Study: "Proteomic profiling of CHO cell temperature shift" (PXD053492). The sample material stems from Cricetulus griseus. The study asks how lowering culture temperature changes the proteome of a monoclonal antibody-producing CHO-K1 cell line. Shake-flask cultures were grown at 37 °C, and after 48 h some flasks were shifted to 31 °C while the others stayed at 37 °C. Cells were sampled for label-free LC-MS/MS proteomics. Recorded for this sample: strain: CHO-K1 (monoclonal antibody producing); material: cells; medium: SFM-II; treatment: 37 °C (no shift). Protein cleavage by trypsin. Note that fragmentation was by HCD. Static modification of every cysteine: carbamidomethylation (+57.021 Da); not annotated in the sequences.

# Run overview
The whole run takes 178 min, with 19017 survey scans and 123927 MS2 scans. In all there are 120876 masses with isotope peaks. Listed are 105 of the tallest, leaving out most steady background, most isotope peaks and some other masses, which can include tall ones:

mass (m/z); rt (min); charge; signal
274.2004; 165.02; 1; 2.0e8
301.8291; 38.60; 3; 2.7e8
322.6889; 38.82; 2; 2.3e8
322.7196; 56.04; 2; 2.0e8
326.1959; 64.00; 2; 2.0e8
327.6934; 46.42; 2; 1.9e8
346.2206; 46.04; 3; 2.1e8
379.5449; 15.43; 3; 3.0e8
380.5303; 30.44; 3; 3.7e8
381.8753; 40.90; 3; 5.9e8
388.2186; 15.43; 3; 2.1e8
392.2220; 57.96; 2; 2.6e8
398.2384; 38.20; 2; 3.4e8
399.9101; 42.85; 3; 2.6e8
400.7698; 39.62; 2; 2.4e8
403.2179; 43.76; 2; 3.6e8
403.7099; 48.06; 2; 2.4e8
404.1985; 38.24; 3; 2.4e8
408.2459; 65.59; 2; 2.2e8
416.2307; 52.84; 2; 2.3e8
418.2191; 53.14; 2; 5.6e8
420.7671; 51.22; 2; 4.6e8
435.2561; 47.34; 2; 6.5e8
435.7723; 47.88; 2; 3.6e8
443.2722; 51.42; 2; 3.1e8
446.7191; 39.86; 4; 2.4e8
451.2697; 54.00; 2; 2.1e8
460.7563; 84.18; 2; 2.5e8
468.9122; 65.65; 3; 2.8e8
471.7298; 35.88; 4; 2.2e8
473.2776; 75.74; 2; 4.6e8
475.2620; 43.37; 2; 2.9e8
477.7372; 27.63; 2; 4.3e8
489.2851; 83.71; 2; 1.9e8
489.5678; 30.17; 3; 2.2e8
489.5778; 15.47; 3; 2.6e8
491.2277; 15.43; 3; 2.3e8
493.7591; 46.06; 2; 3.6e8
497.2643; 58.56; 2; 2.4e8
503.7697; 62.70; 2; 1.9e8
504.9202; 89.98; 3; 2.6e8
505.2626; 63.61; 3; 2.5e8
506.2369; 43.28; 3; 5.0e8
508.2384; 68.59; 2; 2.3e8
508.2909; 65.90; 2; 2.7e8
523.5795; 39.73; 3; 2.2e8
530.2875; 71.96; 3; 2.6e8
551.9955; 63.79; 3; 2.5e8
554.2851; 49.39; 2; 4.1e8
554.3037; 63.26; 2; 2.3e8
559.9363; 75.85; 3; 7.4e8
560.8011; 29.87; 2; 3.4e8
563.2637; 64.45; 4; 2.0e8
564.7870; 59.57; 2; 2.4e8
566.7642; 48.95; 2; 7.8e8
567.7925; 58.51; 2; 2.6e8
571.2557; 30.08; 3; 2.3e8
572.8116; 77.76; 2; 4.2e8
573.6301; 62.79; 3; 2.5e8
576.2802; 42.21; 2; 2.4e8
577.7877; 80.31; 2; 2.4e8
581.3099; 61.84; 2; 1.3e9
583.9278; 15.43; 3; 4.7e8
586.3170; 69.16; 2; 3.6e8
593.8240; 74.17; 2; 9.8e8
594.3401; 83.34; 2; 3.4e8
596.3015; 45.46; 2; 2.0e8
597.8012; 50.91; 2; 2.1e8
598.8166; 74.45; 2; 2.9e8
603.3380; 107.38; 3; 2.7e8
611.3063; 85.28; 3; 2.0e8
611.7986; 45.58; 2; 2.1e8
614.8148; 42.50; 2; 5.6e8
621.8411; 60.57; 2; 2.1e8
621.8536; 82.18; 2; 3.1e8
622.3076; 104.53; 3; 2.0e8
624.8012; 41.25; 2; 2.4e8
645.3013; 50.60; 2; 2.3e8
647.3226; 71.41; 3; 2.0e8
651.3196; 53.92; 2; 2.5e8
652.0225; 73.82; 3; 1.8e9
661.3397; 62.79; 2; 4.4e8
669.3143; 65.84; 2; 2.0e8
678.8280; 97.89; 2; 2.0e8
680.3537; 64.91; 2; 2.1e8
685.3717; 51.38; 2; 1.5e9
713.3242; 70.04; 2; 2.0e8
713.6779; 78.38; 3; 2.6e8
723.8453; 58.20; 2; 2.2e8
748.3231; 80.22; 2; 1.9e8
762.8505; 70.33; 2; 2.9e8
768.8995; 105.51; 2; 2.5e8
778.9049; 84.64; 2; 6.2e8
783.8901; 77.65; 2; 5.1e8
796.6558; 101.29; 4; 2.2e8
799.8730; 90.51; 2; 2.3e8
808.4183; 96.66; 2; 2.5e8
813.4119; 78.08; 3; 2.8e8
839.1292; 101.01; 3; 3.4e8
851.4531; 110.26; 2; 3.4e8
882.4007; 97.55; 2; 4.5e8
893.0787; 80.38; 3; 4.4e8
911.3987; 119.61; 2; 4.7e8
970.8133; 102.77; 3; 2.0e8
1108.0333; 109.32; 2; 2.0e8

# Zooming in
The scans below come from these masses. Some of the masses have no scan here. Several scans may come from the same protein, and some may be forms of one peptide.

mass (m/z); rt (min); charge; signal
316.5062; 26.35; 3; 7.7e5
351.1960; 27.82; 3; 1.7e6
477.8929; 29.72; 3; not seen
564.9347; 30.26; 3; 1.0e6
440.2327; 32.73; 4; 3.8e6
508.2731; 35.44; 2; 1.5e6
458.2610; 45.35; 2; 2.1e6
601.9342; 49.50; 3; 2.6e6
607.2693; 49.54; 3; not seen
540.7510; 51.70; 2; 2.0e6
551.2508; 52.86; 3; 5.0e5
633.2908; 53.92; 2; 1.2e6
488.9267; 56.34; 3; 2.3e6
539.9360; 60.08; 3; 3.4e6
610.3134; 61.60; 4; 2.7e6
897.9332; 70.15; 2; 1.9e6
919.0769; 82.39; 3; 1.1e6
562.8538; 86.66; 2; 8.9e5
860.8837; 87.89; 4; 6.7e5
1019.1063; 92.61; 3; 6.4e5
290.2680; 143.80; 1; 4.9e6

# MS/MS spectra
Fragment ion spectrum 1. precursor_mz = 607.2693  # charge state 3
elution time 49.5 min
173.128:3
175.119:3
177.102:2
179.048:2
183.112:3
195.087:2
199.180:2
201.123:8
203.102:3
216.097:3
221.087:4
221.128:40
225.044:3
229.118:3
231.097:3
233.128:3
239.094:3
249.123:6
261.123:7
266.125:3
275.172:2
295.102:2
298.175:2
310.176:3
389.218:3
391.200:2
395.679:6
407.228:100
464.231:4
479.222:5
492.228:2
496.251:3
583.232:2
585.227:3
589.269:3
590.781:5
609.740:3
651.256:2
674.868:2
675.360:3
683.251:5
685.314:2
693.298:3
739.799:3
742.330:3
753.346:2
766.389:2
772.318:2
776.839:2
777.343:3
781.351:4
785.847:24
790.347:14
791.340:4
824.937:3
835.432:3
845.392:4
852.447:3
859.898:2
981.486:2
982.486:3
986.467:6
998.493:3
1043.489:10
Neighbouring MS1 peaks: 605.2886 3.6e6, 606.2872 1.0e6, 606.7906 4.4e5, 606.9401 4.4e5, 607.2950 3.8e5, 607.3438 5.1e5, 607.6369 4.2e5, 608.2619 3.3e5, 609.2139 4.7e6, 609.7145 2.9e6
Annotated peaks: 175.12 -> y1 +R, 464.23 -> y4 +TMG, 693.30 -> y6 +ND, 790.35 -> y7 +P, 395.68 -> y7^2+, 986.47 -> y9 +PV, 1043.49 -> y10 +G, 590.78 -> y11^2+ +H, 742.33 -> y14^2+ +DST, 785.85 -> y15^2+ +S, 249.12 -> b2 +TF, 776.84 -> y15-H2O^2+, 777.34 -> y15-NH3^2+, 221.13 -> a2
Call: TFSDSTHGPVPNDTMGR selected as M+1, 90%

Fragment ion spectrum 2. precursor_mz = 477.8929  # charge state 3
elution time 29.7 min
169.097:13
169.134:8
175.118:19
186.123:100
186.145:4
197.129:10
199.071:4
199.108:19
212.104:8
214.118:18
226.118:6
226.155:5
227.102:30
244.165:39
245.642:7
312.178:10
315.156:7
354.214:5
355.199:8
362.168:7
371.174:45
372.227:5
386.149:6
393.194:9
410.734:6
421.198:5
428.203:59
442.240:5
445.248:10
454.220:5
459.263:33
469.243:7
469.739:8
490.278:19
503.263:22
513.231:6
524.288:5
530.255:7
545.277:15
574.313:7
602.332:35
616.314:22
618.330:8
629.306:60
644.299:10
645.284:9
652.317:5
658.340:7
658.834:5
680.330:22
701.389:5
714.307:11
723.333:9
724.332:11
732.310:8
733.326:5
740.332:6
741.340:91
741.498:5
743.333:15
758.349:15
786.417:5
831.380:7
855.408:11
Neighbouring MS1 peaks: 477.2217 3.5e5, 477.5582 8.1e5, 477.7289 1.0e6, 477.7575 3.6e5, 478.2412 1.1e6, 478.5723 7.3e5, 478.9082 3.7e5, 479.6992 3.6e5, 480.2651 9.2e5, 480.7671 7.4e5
Annotated peaks: nothing assigned
Call: none found

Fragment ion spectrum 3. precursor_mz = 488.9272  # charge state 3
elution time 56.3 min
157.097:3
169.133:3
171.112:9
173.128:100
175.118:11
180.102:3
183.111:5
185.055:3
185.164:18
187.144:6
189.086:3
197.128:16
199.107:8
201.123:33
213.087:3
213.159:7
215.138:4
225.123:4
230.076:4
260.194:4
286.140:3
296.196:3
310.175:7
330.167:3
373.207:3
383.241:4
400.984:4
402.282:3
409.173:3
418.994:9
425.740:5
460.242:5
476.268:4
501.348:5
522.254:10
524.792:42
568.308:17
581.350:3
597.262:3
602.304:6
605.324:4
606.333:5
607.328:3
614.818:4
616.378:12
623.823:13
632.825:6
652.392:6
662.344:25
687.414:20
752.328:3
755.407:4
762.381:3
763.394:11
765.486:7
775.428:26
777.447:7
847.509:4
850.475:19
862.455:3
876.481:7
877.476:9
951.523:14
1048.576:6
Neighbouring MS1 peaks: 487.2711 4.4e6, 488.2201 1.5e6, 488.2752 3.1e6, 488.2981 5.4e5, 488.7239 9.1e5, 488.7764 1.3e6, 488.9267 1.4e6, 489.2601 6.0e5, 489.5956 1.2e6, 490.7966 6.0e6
Annotated peaks: 175.12 -> y1 +R, 402.28 -> y3 +VK, 501.35 -> y4 +V, 616.38 -> y5 +D, 687.41 -> y6 +A, 850.48 -> y7 +Y, 425.74 -> y7^2+, 951.52 -> y8 +T, 476.27 -> y8^2+, 1048.58 -> y9 +P, 524.79 -> y9^2+, 568.31 -> y10^2+ +S, 632.83 -> y11^2+ +E, 201.12 -> b2 +SL, 330.17 -> b3 +E, 623.82 -> y11-H2O^2+, 183.11 -> b2-H2O, 173.13 -> a2, 171.11 -> internal PT-CO, 199.11 -> internal PT, 286.14 -> internal SPT
Call: SLESPTYADVVKR, 99%
Source protein: Protein AHNAK2 isoform X2 (Ahnak2, A0A9J7FZR3)

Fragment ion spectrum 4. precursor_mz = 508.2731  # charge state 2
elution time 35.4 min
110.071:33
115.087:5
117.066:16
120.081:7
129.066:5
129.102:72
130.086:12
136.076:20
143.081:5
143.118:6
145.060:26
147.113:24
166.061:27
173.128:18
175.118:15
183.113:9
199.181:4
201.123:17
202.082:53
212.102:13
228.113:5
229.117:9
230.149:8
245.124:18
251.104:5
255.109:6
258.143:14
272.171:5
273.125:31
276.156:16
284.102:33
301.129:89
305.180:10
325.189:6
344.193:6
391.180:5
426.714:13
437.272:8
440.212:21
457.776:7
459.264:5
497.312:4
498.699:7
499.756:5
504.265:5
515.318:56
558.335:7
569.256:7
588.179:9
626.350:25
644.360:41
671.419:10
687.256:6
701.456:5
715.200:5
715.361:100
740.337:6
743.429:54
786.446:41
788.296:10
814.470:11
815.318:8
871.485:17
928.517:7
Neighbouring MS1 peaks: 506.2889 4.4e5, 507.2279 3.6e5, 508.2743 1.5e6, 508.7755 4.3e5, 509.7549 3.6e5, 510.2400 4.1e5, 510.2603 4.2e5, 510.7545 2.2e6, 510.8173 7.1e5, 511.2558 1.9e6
Annotated peaks: 147.11 -> y1 +K, 305.18 -> y3 +GT, 515.32 -> y5 +PL, 644.36 -> y6 +E, 743.43 -> y7 +V, 814.47 -> y8 +A, 871.49 -> y9 +G, 928.52 -> y10 +G, 145.06 -> b2 +SG, 202.08 -> b3 +G, 129.10 -> y1-H2O, 130.09 -> y1-NH3, 230.15 -> y2-H2O, 497.31 -> y5-H2O, 626.35 -> y6-H2O, 255.11 -> b4-H2O, 117.07 -> a2, 499.76 -> precursor-NH3^2+
Call: SGGAVEPLGTK, 99%
Source protein: Zinc finger protein ZPR1 (Zpr1, A0A3L7HSE5)
Further peaks fit a co-eluting peptide: TKDIVNGLR (2+, m/z 508.29): 175.12 -> y1, 459.26 -> y4, 558.34 -> y5, 671.42 -> y6, 786.45 -> y7

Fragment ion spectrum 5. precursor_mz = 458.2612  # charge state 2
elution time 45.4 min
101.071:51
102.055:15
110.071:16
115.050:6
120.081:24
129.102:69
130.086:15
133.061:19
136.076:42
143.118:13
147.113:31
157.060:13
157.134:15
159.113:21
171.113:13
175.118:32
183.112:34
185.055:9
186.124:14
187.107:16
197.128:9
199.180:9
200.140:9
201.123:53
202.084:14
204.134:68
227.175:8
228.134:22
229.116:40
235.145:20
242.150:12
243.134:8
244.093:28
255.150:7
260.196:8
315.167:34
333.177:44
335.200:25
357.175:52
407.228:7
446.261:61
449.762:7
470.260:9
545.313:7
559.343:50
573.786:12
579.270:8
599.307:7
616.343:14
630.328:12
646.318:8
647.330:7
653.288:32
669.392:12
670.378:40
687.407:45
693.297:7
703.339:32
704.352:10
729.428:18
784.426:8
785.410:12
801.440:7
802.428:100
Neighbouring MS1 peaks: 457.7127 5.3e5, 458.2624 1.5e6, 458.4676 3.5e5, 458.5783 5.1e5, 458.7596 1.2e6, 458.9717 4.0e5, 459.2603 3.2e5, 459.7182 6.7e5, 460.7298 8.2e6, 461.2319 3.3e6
Annotated peaks: 147.11 -> y1 +K, 204.13 -> y2 +G, 333.18 -> y3 +E, 446.26 -> y4 +I, 559.34 -> y5 +I, 687.41 -> y6 +Q, 802.43 -> y7 +D, 229.12 -> b2 +LD, 357.18 -> b3 +Q, 470.26 -> b4 +I, 129.10 -> y1-H2O, 130.09 -> y1-NH3, 186.12 -> y2-H2O, 187.11 -> y2-NH3, 315.17 -> y3-H2O, 669.39 -> y6-H2O, 670.38 -> y6-NH3, 335.20 -> y6-H2O^2+, 784.43 -> y7-H2O, 785.41 -> y7-NH3, 201.12 -> a2, 199.18 -> internal II-CO, 227.18 -> internal II, 242.15 -> internal QI, 243.13 -> internal IE, 244.09 -> internal DQ, 101.07 -> immonium Q, 102.06 -> immonium E
Call: LDQIIEGK, 99%
Source protein: Zinc finger protein ZPR1 (Zpr1, A0A3L7HSE5)

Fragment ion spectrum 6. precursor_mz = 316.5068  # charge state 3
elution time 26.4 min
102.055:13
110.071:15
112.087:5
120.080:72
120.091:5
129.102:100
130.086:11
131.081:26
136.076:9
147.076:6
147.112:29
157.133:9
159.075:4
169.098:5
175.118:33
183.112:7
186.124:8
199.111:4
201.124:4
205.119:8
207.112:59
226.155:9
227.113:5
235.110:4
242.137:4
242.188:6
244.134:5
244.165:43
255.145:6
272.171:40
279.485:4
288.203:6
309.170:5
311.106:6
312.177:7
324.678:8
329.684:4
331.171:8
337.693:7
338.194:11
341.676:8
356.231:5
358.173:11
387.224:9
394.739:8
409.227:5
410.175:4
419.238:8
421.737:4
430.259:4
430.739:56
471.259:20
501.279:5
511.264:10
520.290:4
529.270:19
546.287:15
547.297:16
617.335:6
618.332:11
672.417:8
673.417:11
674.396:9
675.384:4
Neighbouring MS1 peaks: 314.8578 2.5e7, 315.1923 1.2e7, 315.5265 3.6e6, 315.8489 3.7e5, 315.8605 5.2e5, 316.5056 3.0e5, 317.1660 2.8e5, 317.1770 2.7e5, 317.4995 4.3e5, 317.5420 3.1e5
Annotated peaks: 175.12 -> y1 +R, 272.17 -> y2 +P, 419.24 -> y3 +F, 520.29 -> y4 +T, 617.34 -> y5 +P, 309.17 -> y5^2+, 387.22 -> y6^2+ +R, 430.74 -> y7^2+ +S, 331.17 -> b3 +SSR, 529.27 -> b5 +PT, 255.15 -> y2-NH3, 421.74 -> y7-H2O^2+, 511.26 -> b5-H2O, 147.08 -> a2, 501.28 -> a5, 112.09 -> immonium R-NH3, 120.08 -> immonium F
Call: SSRPTFPR, 99%
Source protein: (Lyso)-N-acylphosphatidylethanolamine lipase (Abhd4, A0A8C2MV03)

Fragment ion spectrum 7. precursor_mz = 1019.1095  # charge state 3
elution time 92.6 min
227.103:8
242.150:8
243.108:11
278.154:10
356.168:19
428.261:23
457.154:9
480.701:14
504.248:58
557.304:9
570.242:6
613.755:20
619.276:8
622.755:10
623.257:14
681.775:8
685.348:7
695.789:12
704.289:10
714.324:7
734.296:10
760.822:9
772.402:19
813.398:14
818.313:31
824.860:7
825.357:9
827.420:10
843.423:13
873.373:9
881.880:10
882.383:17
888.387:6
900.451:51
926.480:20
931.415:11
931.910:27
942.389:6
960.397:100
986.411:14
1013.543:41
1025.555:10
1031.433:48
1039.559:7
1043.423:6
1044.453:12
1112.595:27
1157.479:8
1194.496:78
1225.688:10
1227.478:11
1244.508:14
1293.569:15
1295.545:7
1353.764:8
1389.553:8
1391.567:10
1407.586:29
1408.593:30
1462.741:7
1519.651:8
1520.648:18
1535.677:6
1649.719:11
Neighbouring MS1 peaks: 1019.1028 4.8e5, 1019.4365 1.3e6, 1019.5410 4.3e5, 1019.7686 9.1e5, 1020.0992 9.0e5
Annotated peaks: 278.15 -> y2 +MK, 504.25 -> y4 +PE, 619.28 -> y5 +D, 734.30 -> y6 +D, 960.40 -> y8 +PE, 480.70 -> y8^2+, 1031.43 -> y9 +A, 1194.50 -> y10 +Y, 1293.57 -> y11 +V, 1535.68 -> y13 +QN, 356.17 -> b3 +AHF, 818.31 -> b7, 986.41 -> b9 +PA, 1043.42 -> b10 +G, 1157.48 -> b11 +N, 1244.51 -> b12 +S, 622.76 -> b12^2+, 1407.59 -> b13 +Y, 704.29 -> b13^2+, 1520.65 -> b14 +L, 760.82 -> b14^2+, 824.86 -> b15^2+ +Q, 881.88 -> b16^2+ +N, 931.42 -> b17^2+ +V, 942.39 -> y8-H2O, 695.79 -> y12-NH3^2+, 570.24 -> b5-H2O, 1227.48 -> b12-NH3, 613.76 -> b12-H2O^2+, 1389.55 -> b13-H2O, 873.37 -> b16-NH3^2+, 227.10 -> internal PE, 242.15 -> internal LQ, 243.11 -> internal QN, 457.15 -> internal PEDD, 623.26 -> b12^2+ iso1, 825.36 -> b15^2+ iso1, 882.38 -> b16^2+ iso1, 1408.59 -> b13 iso1
Call: AHFTMDDPAGNSYLQNVYAPEDDPEMK, 99%
Source protein: Zinc finger protein ZPR1 (Zpr1, A0A3L7HSE5)
Further peaks fit a co-eluting peptide: VVIEDEQLVLGASQEPVGR (2+, m/z 1019.54): 428.26 -> y4, 557.30 -> y5, 813.40 -> b7, 900.45 -> y9, 926.48 -> b8, 1013.54 -> y10, 1025.56 -> b9, 1225.69 -> y12

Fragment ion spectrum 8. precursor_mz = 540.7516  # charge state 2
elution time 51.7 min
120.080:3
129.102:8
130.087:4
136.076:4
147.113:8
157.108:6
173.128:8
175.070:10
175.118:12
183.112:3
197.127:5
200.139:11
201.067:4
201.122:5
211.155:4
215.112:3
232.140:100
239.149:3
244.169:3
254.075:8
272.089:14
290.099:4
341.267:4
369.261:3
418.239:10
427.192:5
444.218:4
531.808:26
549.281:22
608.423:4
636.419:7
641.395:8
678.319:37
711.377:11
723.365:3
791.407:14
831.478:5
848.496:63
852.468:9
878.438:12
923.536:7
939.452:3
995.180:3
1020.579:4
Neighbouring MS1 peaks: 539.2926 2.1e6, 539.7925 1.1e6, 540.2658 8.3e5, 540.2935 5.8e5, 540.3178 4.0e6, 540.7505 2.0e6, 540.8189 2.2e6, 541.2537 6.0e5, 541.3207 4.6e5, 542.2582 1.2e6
Annotated peaks: 175.12 -> y1 +R, 418.24 -> y4 +SGV, 549.28 -> y5 +M, 678.32 -> y6 +E, 791.41 -> y7 +L, 878.44 -> y8 +S, 290.10 -> b3 +DSS, 157.11 -> y1-H2O, 272.09 -> b3-H2O, 175.07 -> a2
Call: DSSLEMSGVR, 98%
Source protein: Protein AHNAK2 isoform X2 (Ahnak2, A0A9J7FZR3)
Further peaks fit a co-eluting peptide: RVIPGLPDGR (2+, m/z 540.32): 232.14 -> y2, 369.26 -> b3, 444.22 -> y4, 636.42 -> b6, 711.38 -> y7, 848.50 -> b8

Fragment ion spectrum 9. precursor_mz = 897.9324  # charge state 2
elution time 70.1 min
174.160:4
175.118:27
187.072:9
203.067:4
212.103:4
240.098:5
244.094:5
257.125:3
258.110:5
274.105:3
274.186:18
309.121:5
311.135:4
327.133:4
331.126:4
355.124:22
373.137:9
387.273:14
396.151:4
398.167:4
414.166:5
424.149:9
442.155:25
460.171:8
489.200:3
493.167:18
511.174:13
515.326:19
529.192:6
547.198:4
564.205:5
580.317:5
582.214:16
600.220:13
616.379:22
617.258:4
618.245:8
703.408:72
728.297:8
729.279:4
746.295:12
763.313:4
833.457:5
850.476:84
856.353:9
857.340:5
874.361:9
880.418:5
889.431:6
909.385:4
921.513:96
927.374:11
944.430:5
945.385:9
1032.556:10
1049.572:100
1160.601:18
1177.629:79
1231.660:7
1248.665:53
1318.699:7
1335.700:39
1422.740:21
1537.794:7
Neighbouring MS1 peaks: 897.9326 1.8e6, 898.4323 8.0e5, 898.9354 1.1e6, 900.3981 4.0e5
Annotated peaks: 175.12 -> y1 +R, 274.19 -> y2 +V, 387.27 -> y3 +I, 515.33 -> y4 +Q, 616.38 -> y5 +T, 703.41 -> y6 +S, 850.48 -> y7 +F, 921.51 -> y8 +A, 1049.57 -> y9 +Q, 1177.63 -> y10 +Q, 1248.67 -> y11 +A, 1335.70 -> y12 +S, 1422.74 -> y13 +S, 187.07 -> b2 +EG, 258.11 -> b3 +A, 373.14 -> b4 +D, 460.17 -> b5 +S, 547.20 -> b6 +S, 618.25 -> b7 +A, 746.30 -> b8 +Q, 874.36 -> b9 +Q, 945.39 -> b10 +A, 833.46 -> y7-NH3, 1032.56 -> y9-NH3, 1160.60 -> y10-NH3, 580.32 -> y10-H2O^2+, 1231.66 -> y11-NH3, 240.10 -> b3-H2O, 355.12 -> b4-H2O, 442.16 -> b5-H2O, 529.19 -> b6-H2O, 600.22 -> b7-H2O, 728.30 -> b8-H2O, 729.28 -> b8-NH3, 856.35 -> b9-H2O, 857.34 -> b9-NH3, 927.37 -> b10-H2O, 889.43 -> precursor-NH3^2+, 203.07 -> internal DS, 244.09 -> internal GAD, 257.13 -> internal QQ, 274.11 -> internal ADS, 331.13 -> internal GADS
Call: EGADSSAQQAFSTQIVR, 99%
Source protein: Protein AHNAK2 isoform X2 (Ahnak2, A0A9J7FZR3)

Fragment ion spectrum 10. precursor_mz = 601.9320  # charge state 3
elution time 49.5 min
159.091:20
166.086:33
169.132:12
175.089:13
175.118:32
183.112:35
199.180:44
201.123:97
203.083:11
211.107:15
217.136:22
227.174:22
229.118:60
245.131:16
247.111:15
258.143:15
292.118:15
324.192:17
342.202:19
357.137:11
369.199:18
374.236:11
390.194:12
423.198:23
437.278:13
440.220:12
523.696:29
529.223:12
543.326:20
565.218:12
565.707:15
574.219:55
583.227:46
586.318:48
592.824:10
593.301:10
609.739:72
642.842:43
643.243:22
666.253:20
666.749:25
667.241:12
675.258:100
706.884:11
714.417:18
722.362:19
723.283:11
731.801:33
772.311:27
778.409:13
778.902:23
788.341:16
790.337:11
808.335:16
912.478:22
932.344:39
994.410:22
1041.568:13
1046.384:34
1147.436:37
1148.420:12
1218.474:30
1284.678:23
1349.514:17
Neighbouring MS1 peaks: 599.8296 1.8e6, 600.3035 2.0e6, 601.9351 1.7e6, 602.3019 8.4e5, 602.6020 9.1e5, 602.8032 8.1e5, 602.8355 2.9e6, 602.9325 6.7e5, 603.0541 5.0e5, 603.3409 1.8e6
Annotated peaks: 175.12 -> y1 +R, 369.20 -> y3 +GH, 529.22 -> y4 +C, 772.31 -> y6 +EN, 932.34 -> y7 +C, 1046.38 -> y8 +N, 523.70 -> y8^2+, 1147.44 -> y9 +T, 574.22 -> y9^2+, 1218.47 -> y10 +A, 609.74 -> y10^2+, 1349.51 -> y11 +M, 675.26 -> y11^2+, 731.80 -> y12^2+ +I, 788.34 -> y13^2+ +I, 229.12 -> b2 +EV, 342.20 -> b3 +I, 565.22 -> y9-H2O^2+, 565.71 -> y9-NH3^2+, 666.25 -> y11-H2O^2+, 666.75 -> y11-NH3^2+, 723.28 -> y12-NH3^2+, 211.11 -> b2-H2O, 324.19 -> b3-H2O, 437.28 -> b4-H2O, 201.12 -> a2, 175.09 -> internal MA-CO, 199.18 -> internal II-CO, 203.08 -> internal MA, 217.14 -> internal IM-CO, 227.17 -> internal II, 245.13 -> internal IM
Call: EVIIMATNCENCGHR, 99%
Source protein: Zinc finger protein ZPR1 (Zpr1, A0A3L7HSE5)

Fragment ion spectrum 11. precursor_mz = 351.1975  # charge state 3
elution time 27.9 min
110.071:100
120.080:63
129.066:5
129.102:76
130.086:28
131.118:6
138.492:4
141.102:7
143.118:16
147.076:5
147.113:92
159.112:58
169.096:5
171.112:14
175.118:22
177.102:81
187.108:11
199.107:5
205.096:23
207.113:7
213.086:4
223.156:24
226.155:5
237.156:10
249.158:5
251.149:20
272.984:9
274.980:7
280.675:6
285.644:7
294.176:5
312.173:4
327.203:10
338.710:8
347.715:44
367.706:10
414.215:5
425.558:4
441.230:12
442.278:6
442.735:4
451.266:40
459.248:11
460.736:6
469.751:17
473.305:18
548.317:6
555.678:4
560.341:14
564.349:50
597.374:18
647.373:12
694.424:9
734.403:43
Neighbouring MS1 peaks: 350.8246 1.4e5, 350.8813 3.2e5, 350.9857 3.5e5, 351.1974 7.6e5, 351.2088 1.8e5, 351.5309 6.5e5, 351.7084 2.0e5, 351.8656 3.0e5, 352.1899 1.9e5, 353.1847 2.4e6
Annotated peaks: 147.11 -> y1 +K, 473.31 -> y4 +PTK, 237.16 -> y4^2+, 560.34 -> y5 +S, 280.68 -> y5^2+, 647.37 -> y6 +S, 734.40 -> y7 +S, 367.71 -> y7^2+, 469.75 -> y9^2+ +GF, 171.11 -> b2 +LG, 129.10 -> y1-H2O, 130.09 -> y1-NH3, 143.12 -> a2, 327.20 -> internal PTK, 120.08 -> immonium F
Call: LGFSSSPTKK, 99%
Source protein: Protein AHNAK2 isoform X2 (Ahnak2, A0A9J7FZR3)

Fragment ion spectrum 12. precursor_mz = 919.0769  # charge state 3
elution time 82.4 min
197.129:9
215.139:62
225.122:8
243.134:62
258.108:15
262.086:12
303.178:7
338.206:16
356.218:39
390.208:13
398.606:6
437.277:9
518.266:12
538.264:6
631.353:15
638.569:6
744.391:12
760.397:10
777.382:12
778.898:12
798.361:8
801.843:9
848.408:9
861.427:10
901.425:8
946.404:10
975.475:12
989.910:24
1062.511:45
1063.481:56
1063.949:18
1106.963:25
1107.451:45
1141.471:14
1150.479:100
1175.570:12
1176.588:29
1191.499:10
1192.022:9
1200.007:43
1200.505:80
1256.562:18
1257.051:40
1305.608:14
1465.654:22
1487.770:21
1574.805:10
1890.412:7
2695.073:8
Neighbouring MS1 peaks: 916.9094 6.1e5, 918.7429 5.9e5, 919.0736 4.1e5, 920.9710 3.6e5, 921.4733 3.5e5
Annotated peaks: 303.18 -> y3 +AGR, 390.21 -> y4 +S, 518.27 -> y5 +Q, 631.35 -> y6 +I, 760.40 -> y7 +E, 861.43 -> y8 +T, 975.48 -> y9 +N, 1062.51 -> y10 +S, 1305.61 -> y12 +GW, 1465.65 -> y13 +C, 801.84 -> y14^2+ +H, 946.40 -> y16^2+ +CE, 989.91 -> y17^2+ +S, 1106.96 -> y19^2+ +SF, 1150.48 -> y20^2+ +S, 1200.01 -> y21^2+ +V, 1256.56 -> y22^2+ +I, 243.13 -> b2 +EI, 356.22 -> b3 +I, 1141.47 -> y20-H2O^2+, 1191.50 -> y21-NH3^2+, 225.12 -> b2-H2O, 338.21 -> b3-H2O, 437.28 -> b4-H2O, 215.14 -> a2, 1200.51 -> y21^2+ iso1
Call: EIIVSSFSCEHCGWSNTEIQSAGR selected as M+1, 99%
Source protein: Zinc finger protein ZPR1 (Zpr1, A0A3L7HSE5)

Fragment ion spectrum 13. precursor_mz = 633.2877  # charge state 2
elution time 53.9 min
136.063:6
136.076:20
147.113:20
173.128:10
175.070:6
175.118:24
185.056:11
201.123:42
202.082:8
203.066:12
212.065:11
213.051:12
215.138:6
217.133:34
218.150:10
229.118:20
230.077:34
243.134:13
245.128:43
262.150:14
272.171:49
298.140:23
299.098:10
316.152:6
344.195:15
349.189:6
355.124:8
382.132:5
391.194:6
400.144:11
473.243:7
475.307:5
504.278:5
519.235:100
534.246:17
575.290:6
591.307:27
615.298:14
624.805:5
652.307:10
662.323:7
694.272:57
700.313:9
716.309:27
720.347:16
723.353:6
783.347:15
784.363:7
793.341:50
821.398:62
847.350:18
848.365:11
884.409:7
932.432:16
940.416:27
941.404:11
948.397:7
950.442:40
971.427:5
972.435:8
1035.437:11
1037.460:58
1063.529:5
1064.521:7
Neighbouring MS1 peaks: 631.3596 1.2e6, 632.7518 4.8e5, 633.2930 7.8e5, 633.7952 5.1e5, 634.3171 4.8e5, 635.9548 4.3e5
Annotated peaks: 175.12 -> y1 +R, 262.15 -> y2 +S, 391.19 -> y3 +E, 504.28 -> y4 +L, 591.31 -> y5 +S, 720.35 -> y6 +E, 821.40 -> y7 +T, 950.44 -> y8 +E, 1063.53 -> y9 +L, 203.07 -> b2 +DS, 316.15 -> b3 +L, 245.13 -> y2-NH3, 932.43 -> y8-H2O, 185.06 -> b2-H2O, 298.14 -> b3-H2O, 175.07 -> a2
Call: DSLETESLESR, 90%
Source protein: Ribonuclease P protein subunit p38 (Rpp38, G3GVS1)

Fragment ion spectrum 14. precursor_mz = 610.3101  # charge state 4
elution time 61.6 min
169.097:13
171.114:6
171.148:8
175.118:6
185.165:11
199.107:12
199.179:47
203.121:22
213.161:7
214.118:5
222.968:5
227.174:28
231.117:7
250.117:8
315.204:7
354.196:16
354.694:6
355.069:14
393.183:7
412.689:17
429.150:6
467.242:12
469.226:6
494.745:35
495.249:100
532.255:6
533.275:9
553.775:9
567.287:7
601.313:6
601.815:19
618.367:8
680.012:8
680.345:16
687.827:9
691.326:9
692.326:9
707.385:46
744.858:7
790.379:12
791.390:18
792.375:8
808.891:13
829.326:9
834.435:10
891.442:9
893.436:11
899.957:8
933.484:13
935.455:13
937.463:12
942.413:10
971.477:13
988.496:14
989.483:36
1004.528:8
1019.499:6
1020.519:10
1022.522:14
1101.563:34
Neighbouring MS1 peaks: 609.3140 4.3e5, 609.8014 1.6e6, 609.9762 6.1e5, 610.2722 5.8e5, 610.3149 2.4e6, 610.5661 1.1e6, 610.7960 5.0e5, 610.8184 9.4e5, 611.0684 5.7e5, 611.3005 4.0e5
Annotated peaks: 315.20 -> y3 +PAK, 707.39 -> y7, 354.20 -> y7^2+, 933.48 -> y9 +PE, 467.24 -> y9^2+, 1004.53 -> y10 +A, 1101.56 -> y11 +P, 834.44 -> y16^2+, 899.96 -> y17^2+ +M, 935.46 -> y18^2+ +A, 1019.50 -> y20^2+ +PA, 680.01 -> y20^3+, 553.78 -> y22^4+ +SS, 227.17 -> b2 +LL, 891.44 -> y17-NH3^2+, 199.18 -> a2, 680.35 -> y20^3+ iso1
Call: LLSSPAAMSQTHLPAPEPGTHPAK, 90%
Source protein: Protein AHNAK2 isoform X2 (Ahnak2, A0A9J7FZR3)

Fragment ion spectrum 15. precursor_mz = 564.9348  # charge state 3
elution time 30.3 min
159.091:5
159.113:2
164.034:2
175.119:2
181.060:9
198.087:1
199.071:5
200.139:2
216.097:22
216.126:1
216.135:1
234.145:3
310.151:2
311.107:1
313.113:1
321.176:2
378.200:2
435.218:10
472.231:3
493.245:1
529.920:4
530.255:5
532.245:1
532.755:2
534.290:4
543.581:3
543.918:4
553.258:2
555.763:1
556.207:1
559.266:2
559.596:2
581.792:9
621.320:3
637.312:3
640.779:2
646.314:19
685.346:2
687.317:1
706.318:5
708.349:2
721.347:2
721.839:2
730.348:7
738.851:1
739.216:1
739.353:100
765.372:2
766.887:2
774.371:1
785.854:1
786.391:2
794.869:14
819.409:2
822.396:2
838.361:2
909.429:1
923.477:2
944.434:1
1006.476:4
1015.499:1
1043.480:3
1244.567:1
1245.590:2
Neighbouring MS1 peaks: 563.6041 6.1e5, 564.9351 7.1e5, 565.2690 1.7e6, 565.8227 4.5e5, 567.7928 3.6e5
Annotated peaks: 234.15 -> y2 +SK, 321.18 -> y3 +S, 378.20 -> y4 +G, 435.22 -> y5 +G, 534.29 -> y6 +V, 621.32 -> y7 +S, 708.35 -> y8 +S, 765.37 -> y9 +G, 822.40 -> y10 +G, 909.43 -> y11 +S, 1006.48 -> y12 +P, 581.79 -> y13^2+ +R, 646.31 -> y14^2+ +E, 739.35 -> y15^2+ +W, 216.10 -> b2 +SQ, 687.32 -> b5 +WER, 216.14 -> y2-H2O, 637.31 -> y14-H2O^2+, 730.35 -> y15-H2O^2+, 794.87 -> y16-NH3^2+, 198.09 -> b2-H2O, 199.07 -> b2-NH3, 559.27 -> precursor-NH3^3+, 472.23 -> internal WER, 159.09 -> immonium W, 559.60 -> precursor-NH3^3+ iso1
Call: SQWERPSGGSSVGGSSK, 99%
Source protein: Peptidyl-prolyl cis-trans isomerase (I79_005909, G3H6F2)

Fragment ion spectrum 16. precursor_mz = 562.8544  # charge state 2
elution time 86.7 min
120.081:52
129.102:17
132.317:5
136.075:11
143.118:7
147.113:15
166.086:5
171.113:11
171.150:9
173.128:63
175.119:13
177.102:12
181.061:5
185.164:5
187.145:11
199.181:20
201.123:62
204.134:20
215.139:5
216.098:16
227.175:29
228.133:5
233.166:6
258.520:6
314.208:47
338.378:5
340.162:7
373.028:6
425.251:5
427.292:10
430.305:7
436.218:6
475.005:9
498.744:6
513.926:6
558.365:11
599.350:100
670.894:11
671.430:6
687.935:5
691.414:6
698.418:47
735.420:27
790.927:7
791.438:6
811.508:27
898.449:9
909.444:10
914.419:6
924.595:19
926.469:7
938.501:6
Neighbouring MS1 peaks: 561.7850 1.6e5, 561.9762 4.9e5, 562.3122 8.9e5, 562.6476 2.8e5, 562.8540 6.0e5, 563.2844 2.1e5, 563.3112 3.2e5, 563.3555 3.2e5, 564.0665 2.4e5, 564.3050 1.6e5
Annotated peaks: 147.11 -> y1 +K, 599.35 -> y6, 698.42 -> y7 +V, 811.51 -> y8 +L, 924.60 -> y9 +L, 201.12 -> b2 +SL, 314.21 -> b3 +L, 427.29 -> b4 +L, 129.10 -> y1-H2O, 173.13 -> a2, 199.18 -> internal LL-CO, 227.18 -> internal LL, 340.16 -> internal PNGA
Call: SLLLVPNGALK, 99%
Source protein: COMM domain-containing protein (Commd7, A0A8C2LDB8)

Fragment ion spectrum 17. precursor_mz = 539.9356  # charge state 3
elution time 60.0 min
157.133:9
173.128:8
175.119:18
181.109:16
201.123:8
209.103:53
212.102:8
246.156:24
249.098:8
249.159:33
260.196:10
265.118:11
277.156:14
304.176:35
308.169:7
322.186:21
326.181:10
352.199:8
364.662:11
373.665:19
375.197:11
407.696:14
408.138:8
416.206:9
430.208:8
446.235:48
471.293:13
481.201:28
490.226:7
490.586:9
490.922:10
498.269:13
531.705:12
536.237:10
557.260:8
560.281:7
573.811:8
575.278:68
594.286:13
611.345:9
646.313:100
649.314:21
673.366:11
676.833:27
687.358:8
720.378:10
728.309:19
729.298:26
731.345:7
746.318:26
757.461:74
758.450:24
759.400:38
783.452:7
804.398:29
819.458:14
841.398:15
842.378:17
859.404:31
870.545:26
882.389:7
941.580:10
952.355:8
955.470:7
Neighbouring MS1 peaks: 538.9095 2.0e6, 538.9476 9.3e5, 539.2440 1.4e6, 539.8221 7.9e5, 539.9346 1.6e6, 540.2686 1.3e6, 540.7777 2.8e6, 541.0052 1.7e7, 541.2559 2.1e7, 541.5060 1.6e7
Annotated peaks: 175.12 -> y1 +R, 246.16 -> y2 +A, 375.20 -> y3 +E, 446.24 -> y4 +A, 575.28 -> y5 +E, 646.31 -> y6 +A, 759.40 -> y7 +L, 746.32 -> b8, 373.67 -> b8^2+, 859.40 -> b9 +I, 430.21 -> b9^2+, 557.26 -> y5-H2O, 249.10 -> b2-NH3, 728.31 -> b8-H2O, 729.30 -> b8-NH3, 364.66 -> b8-H2O^2+, 841.40 -> b9-H2O, 842.38 -> b9-NH3, 955.47 -> b10-NH3, 212.10 -> internal GPG, 481.20 -> internal PGPGGD
Call: QHPGPGGDILAEAEAR, 99%
Source protein: Protein AHNAK2 isoform X2 (Ahnak2, A0A9J7FZR3)

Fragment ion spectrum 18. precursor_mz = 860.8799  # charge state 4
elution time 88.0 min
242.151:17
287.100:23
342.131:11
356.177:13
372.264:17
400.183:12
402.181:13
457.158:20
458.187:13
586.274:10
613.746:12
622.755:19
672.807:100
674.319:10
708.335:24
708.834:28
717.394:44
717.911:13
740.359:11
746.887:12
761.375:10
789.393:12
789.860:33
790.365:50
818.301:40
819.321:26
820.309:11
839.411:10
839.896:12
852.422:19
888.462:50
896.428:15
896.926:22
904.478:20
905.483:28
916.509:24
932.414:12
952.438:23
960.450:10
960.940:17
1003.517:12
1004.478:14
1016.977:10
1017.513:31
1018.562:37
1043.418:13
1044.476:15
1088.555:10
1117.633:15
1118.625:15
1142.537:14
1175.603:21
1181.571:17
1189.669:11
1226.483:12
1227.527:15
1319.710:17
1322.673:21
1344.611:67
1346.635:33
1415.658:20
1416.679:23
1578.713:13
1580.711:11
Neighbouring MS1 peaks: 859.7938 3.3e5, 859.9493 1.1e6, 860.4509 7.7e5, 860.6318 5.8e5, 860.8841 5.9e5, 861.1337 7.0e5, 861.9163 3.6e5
Annotated peaks: 888.46 -> y7, 1344.61 -> y11, 672.81 -> y11^2+, 1415.66 -> y12 +A, 708.34 -> y12^2+, 1578.71 -> y13 +Y, 789.86 -> y13^2+, 896.43 -> y15^2+ +NV, 960.45 -> y16^2+ +Q, 1016.98 -> y17^2+ +L, 356.18 -> b3 +AHF, 818.30 -> b7, 458.19 -> b8^2+ +P, 1043.42 -> b10 +AG, 622.76 -> b12^2+ +NS, 1226.48 -> b12-H2O, 613.75 -> b12-H2O^2+, 342.13 -> internal PED, 457.16 -> internal PEDD, 708.83 -> y12^2+ iso1, 790.37 -> y13^2+ iso1, 896.93 -> y15^2+ iso1
Call: AHFTMDDPAGNSYLQNVYAPEDDPEMKVER selected as M+1, 55%; else AHFTMDDPAGNSYLQ(+0.98)NVYAPEDDPEMKVER, 15%; else AHFTMDDPAGNSYLQN(+0.98)VYAPEDDPEMKVER, 15%; else none of these, 15%
Deamidation and a 13C precursor both add about 1 Da.
Source protein: Zinc finger protein ZPR1 (Zpr1, A0A3L7HSE5)

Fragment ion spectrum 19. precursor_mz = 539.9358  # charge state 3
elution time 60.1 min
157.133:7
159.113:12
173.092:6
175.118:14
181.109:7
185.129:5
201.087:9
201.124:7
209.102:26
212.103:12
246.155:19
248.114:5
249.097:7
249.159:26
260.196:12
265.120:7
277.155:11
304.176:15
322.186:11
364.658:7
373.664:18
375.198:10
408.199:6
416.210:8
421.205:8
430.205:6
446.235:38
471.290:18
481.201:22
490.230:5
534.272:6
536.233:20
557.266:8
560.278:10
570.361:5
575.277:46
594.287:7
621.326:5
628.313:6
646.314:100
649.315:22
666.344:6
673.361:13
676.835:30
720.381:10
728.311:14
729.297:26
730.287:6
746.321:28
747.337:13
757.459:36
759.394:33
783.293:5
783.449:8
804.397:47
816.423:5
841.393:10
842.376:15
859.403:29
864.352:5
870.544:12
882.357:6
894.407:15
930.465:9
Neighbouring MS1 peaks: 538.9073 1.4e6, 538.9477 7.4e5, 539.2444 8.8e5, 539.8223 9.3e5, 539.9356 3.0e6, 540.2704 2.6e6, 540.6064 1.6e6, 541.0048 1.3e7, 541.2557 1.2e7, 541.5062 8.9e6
Same precursor as scan 17 and at about the same time. The peaks in common include scan 17's b9^2+, y1, y2, y3, y4, y5, y6 and y7.
Annotated peaks: 175.12 -> y1 +R, 246.16 -> y2 +A, 375.20 -> y3 +E, 446.24 -> y4 +A, 575.28 -> y5 +E, 646.31 -> y6 +A, 759.39 -> y7 +L, 628.31 -> y13^2+, 676.84 -> y14^2+ +P, 746.32 -> b8, 373.66 -> b8^2+, 859.40 -> b9 +I, 430.21 -> b9^2+, 557.27 -> y5-H2O, 248.11 -> b2-H2O, 249.10 -> b2-NH3, 728.31 -> b8-H2O, 729.30 -> b8-NH3, 364.66 -> b8-H2O^2+, 841.39 -> b9-H2O, 842.38 -> b9-NH3, 421.21 -> b9-H2O^2+, 157.13 -> internal LA-CO, 173.09 -> internal AE-CO, 185.13 -> internal LA, 201.09 -> internal AE, 212.10 -> internal GPG, 481.20 -> internal PGPGGD
Call: QHPGPGGDILAEAEAR, 99%
Source protein: Protein AHNAK2 isoform X2 (Ahnak2, A0A9J7FZR3)

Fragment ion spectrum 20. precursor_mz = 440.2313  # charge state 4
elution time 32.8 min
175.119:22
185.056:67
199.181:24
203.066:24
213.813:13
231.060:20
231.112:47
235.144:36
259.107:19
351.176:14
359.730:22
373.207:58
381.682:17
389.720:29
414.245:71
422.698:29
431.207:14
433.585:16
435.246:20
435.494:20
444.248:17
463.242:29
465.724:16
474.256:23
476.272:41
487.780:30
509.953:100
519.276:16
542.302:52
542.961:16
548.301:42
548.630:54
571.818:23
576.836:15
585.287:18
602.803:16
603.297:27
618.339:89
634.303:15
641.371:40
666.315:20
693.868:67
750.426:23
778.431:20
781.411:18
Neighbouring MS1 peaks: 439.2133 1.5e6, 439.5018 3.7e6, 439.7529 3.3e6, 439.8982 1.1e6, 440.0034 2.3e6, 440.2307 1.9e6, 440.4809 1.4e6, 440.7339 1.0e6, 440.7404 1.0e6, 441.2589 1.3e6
Annotated peaks: 175.12 -> y1 +R, 414.25 -> y4 +PAA, 542.30 -> y5 +Q, 641.37 -> y6 +V, 778.43 -> y7 +H, 389.72 -> y7^2+, 487.78 -> y9^2+ +PV, 571.82 -> y11^2+ +PA, 433.59 -> y12^3+ +R, 476.27 -> y13^3+ +Q, 509.95 -> y14^3+ +T, 548.30 -> y15^3+ +D, 231.06 -> b2 +DD, 203.07 -> a2, 548.63 -> y15^3+ iso1
Call: DDTQRPAPVHVQPAAR, 99%
Source protein: Protein AHNAK2 isoform X2 (Ahnak2, A0A9J7FZR3)

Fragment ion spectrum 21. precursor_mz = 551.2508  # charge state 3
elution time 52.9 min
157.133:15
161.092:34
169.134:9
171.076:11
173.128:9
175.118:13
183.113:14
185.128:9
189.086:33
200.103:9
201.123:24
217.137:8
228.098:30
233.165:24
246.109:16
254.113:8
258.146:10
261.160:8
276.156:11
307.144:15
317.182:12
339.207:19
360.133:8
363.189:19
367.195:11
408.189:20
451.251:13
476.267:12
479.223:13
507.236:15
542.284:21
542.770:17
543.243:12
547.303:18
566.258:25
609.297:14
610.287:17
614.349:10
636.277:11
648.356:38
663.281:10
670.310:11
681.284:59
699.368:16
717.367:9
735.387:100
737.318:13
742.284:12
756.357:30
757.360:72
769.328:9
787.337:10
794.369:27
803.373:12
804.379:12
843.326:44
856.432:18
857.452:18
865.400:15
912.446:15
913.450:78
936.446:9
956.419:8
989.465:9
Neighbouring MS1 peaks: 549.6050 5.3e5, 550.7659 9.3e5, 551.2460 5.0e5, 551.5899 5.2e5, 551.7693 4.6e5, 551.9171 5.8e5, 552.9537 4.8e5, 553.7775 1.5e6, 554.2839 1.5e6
Annotated peaks: 307.14 -> y2 +CK, 408.19 -> y3 +T, 479.22 -> y4 +A, 566.26 -> y5 +S, 681.28 -> y6 +D, 794.37 -> y7 +I, 865.40 -> y8 +A, 936.45 -> y9 +A, 787.34 -> b7, 663.28 -> y6-H2O, 769.33 -> b7-H2O, 201.12 -> a2
Call: EVQCAQAAIDSATCK, 99%
Source protein: Protein AHNAK2 isoform X2 (Ahnak2, A0A9J7FZR3)

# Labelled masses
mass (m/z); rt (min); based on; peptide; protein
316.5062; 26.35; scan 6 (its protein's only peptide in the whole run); SSRPTFPR; Abhd4 (rests on one peptide)
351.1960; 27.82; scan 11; LGFSSSPTKK; Ahnak2
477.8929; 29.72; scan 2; unlabelled; -
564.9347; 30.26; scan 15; SQWERPSGGSSVGGSSK; Peptidyl-prolyl cis-trans isomerase (G3H6F2)
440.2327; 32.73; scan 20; DDTQRPAPVHVQPAAR; Ahnak2
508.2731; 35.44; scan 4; SGGAVEPLGTK; Zpr1
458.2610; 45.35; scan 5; LDQIIEGK; Zpr1
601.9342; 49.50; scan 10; EVIIMATNCENCGHR; Zpr1
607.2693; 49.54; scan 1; TFSDSTHGPVPNDTMGR selected as M+1; -
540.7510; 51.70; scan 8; DSSLEMSGVR; Ahnak2
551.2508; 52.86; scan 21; EVQCAQAAIDSATCK; Ahnak2
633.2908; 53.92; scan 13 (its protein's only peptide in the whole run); DSLETESLESR; Rpp38 (rests on one peptide)
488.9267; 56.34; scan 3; SLESPTYADVVKR; Ahnak2
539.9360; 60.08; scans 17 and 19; QHPGPGGDILAEAEAR; Ahnak2
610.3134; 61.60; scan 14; LLSSPAAMSQTHLPAPEPGTHPAK; Ahnak2
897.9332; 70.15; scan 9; EGADSSAQQAFSTQIVR; Ahnak2
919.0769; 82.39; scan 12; EIIVSSFSCEHCGWSNTEIQSAGR selected as M+1; Zpr1
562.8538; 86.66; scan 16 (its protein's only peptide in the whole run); SLLLVPNGALK; Commd7 (rests on one peptide)
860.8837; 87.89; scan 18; AHFTMDDPAGNSYLQNVYAPEDDPEMKVER selected as M+1 (uncertain); Zpr1
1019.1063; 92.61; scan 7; AHFTMDDPAGNSYLQNVYAPEDDPEMK; Zpr1
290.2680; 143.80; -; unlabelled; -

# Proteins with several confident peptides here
- Scans 3, 8, 9, 11, 14, 17, 19, 20 and 21: 8 peptides of Protein AHNAK2 isoform X2 (Ahnak2, A0A9J7FZR3). These scans cover residues 5700-5712, 5721-5754, 5769-5784, 5853-5867, 5926-5942, 6099-6114 and 6134-6143 of its 6223 residues.
- Scans 4, 5, 7, 10, 12 and 18: 6 peptides of Zinc finger protein ZPR1 (Zpr1, A0A3L7HSE5). These scans cover residues 72-95, 280-294, 300-310, 391-398 and 401-430 of its 459 residues.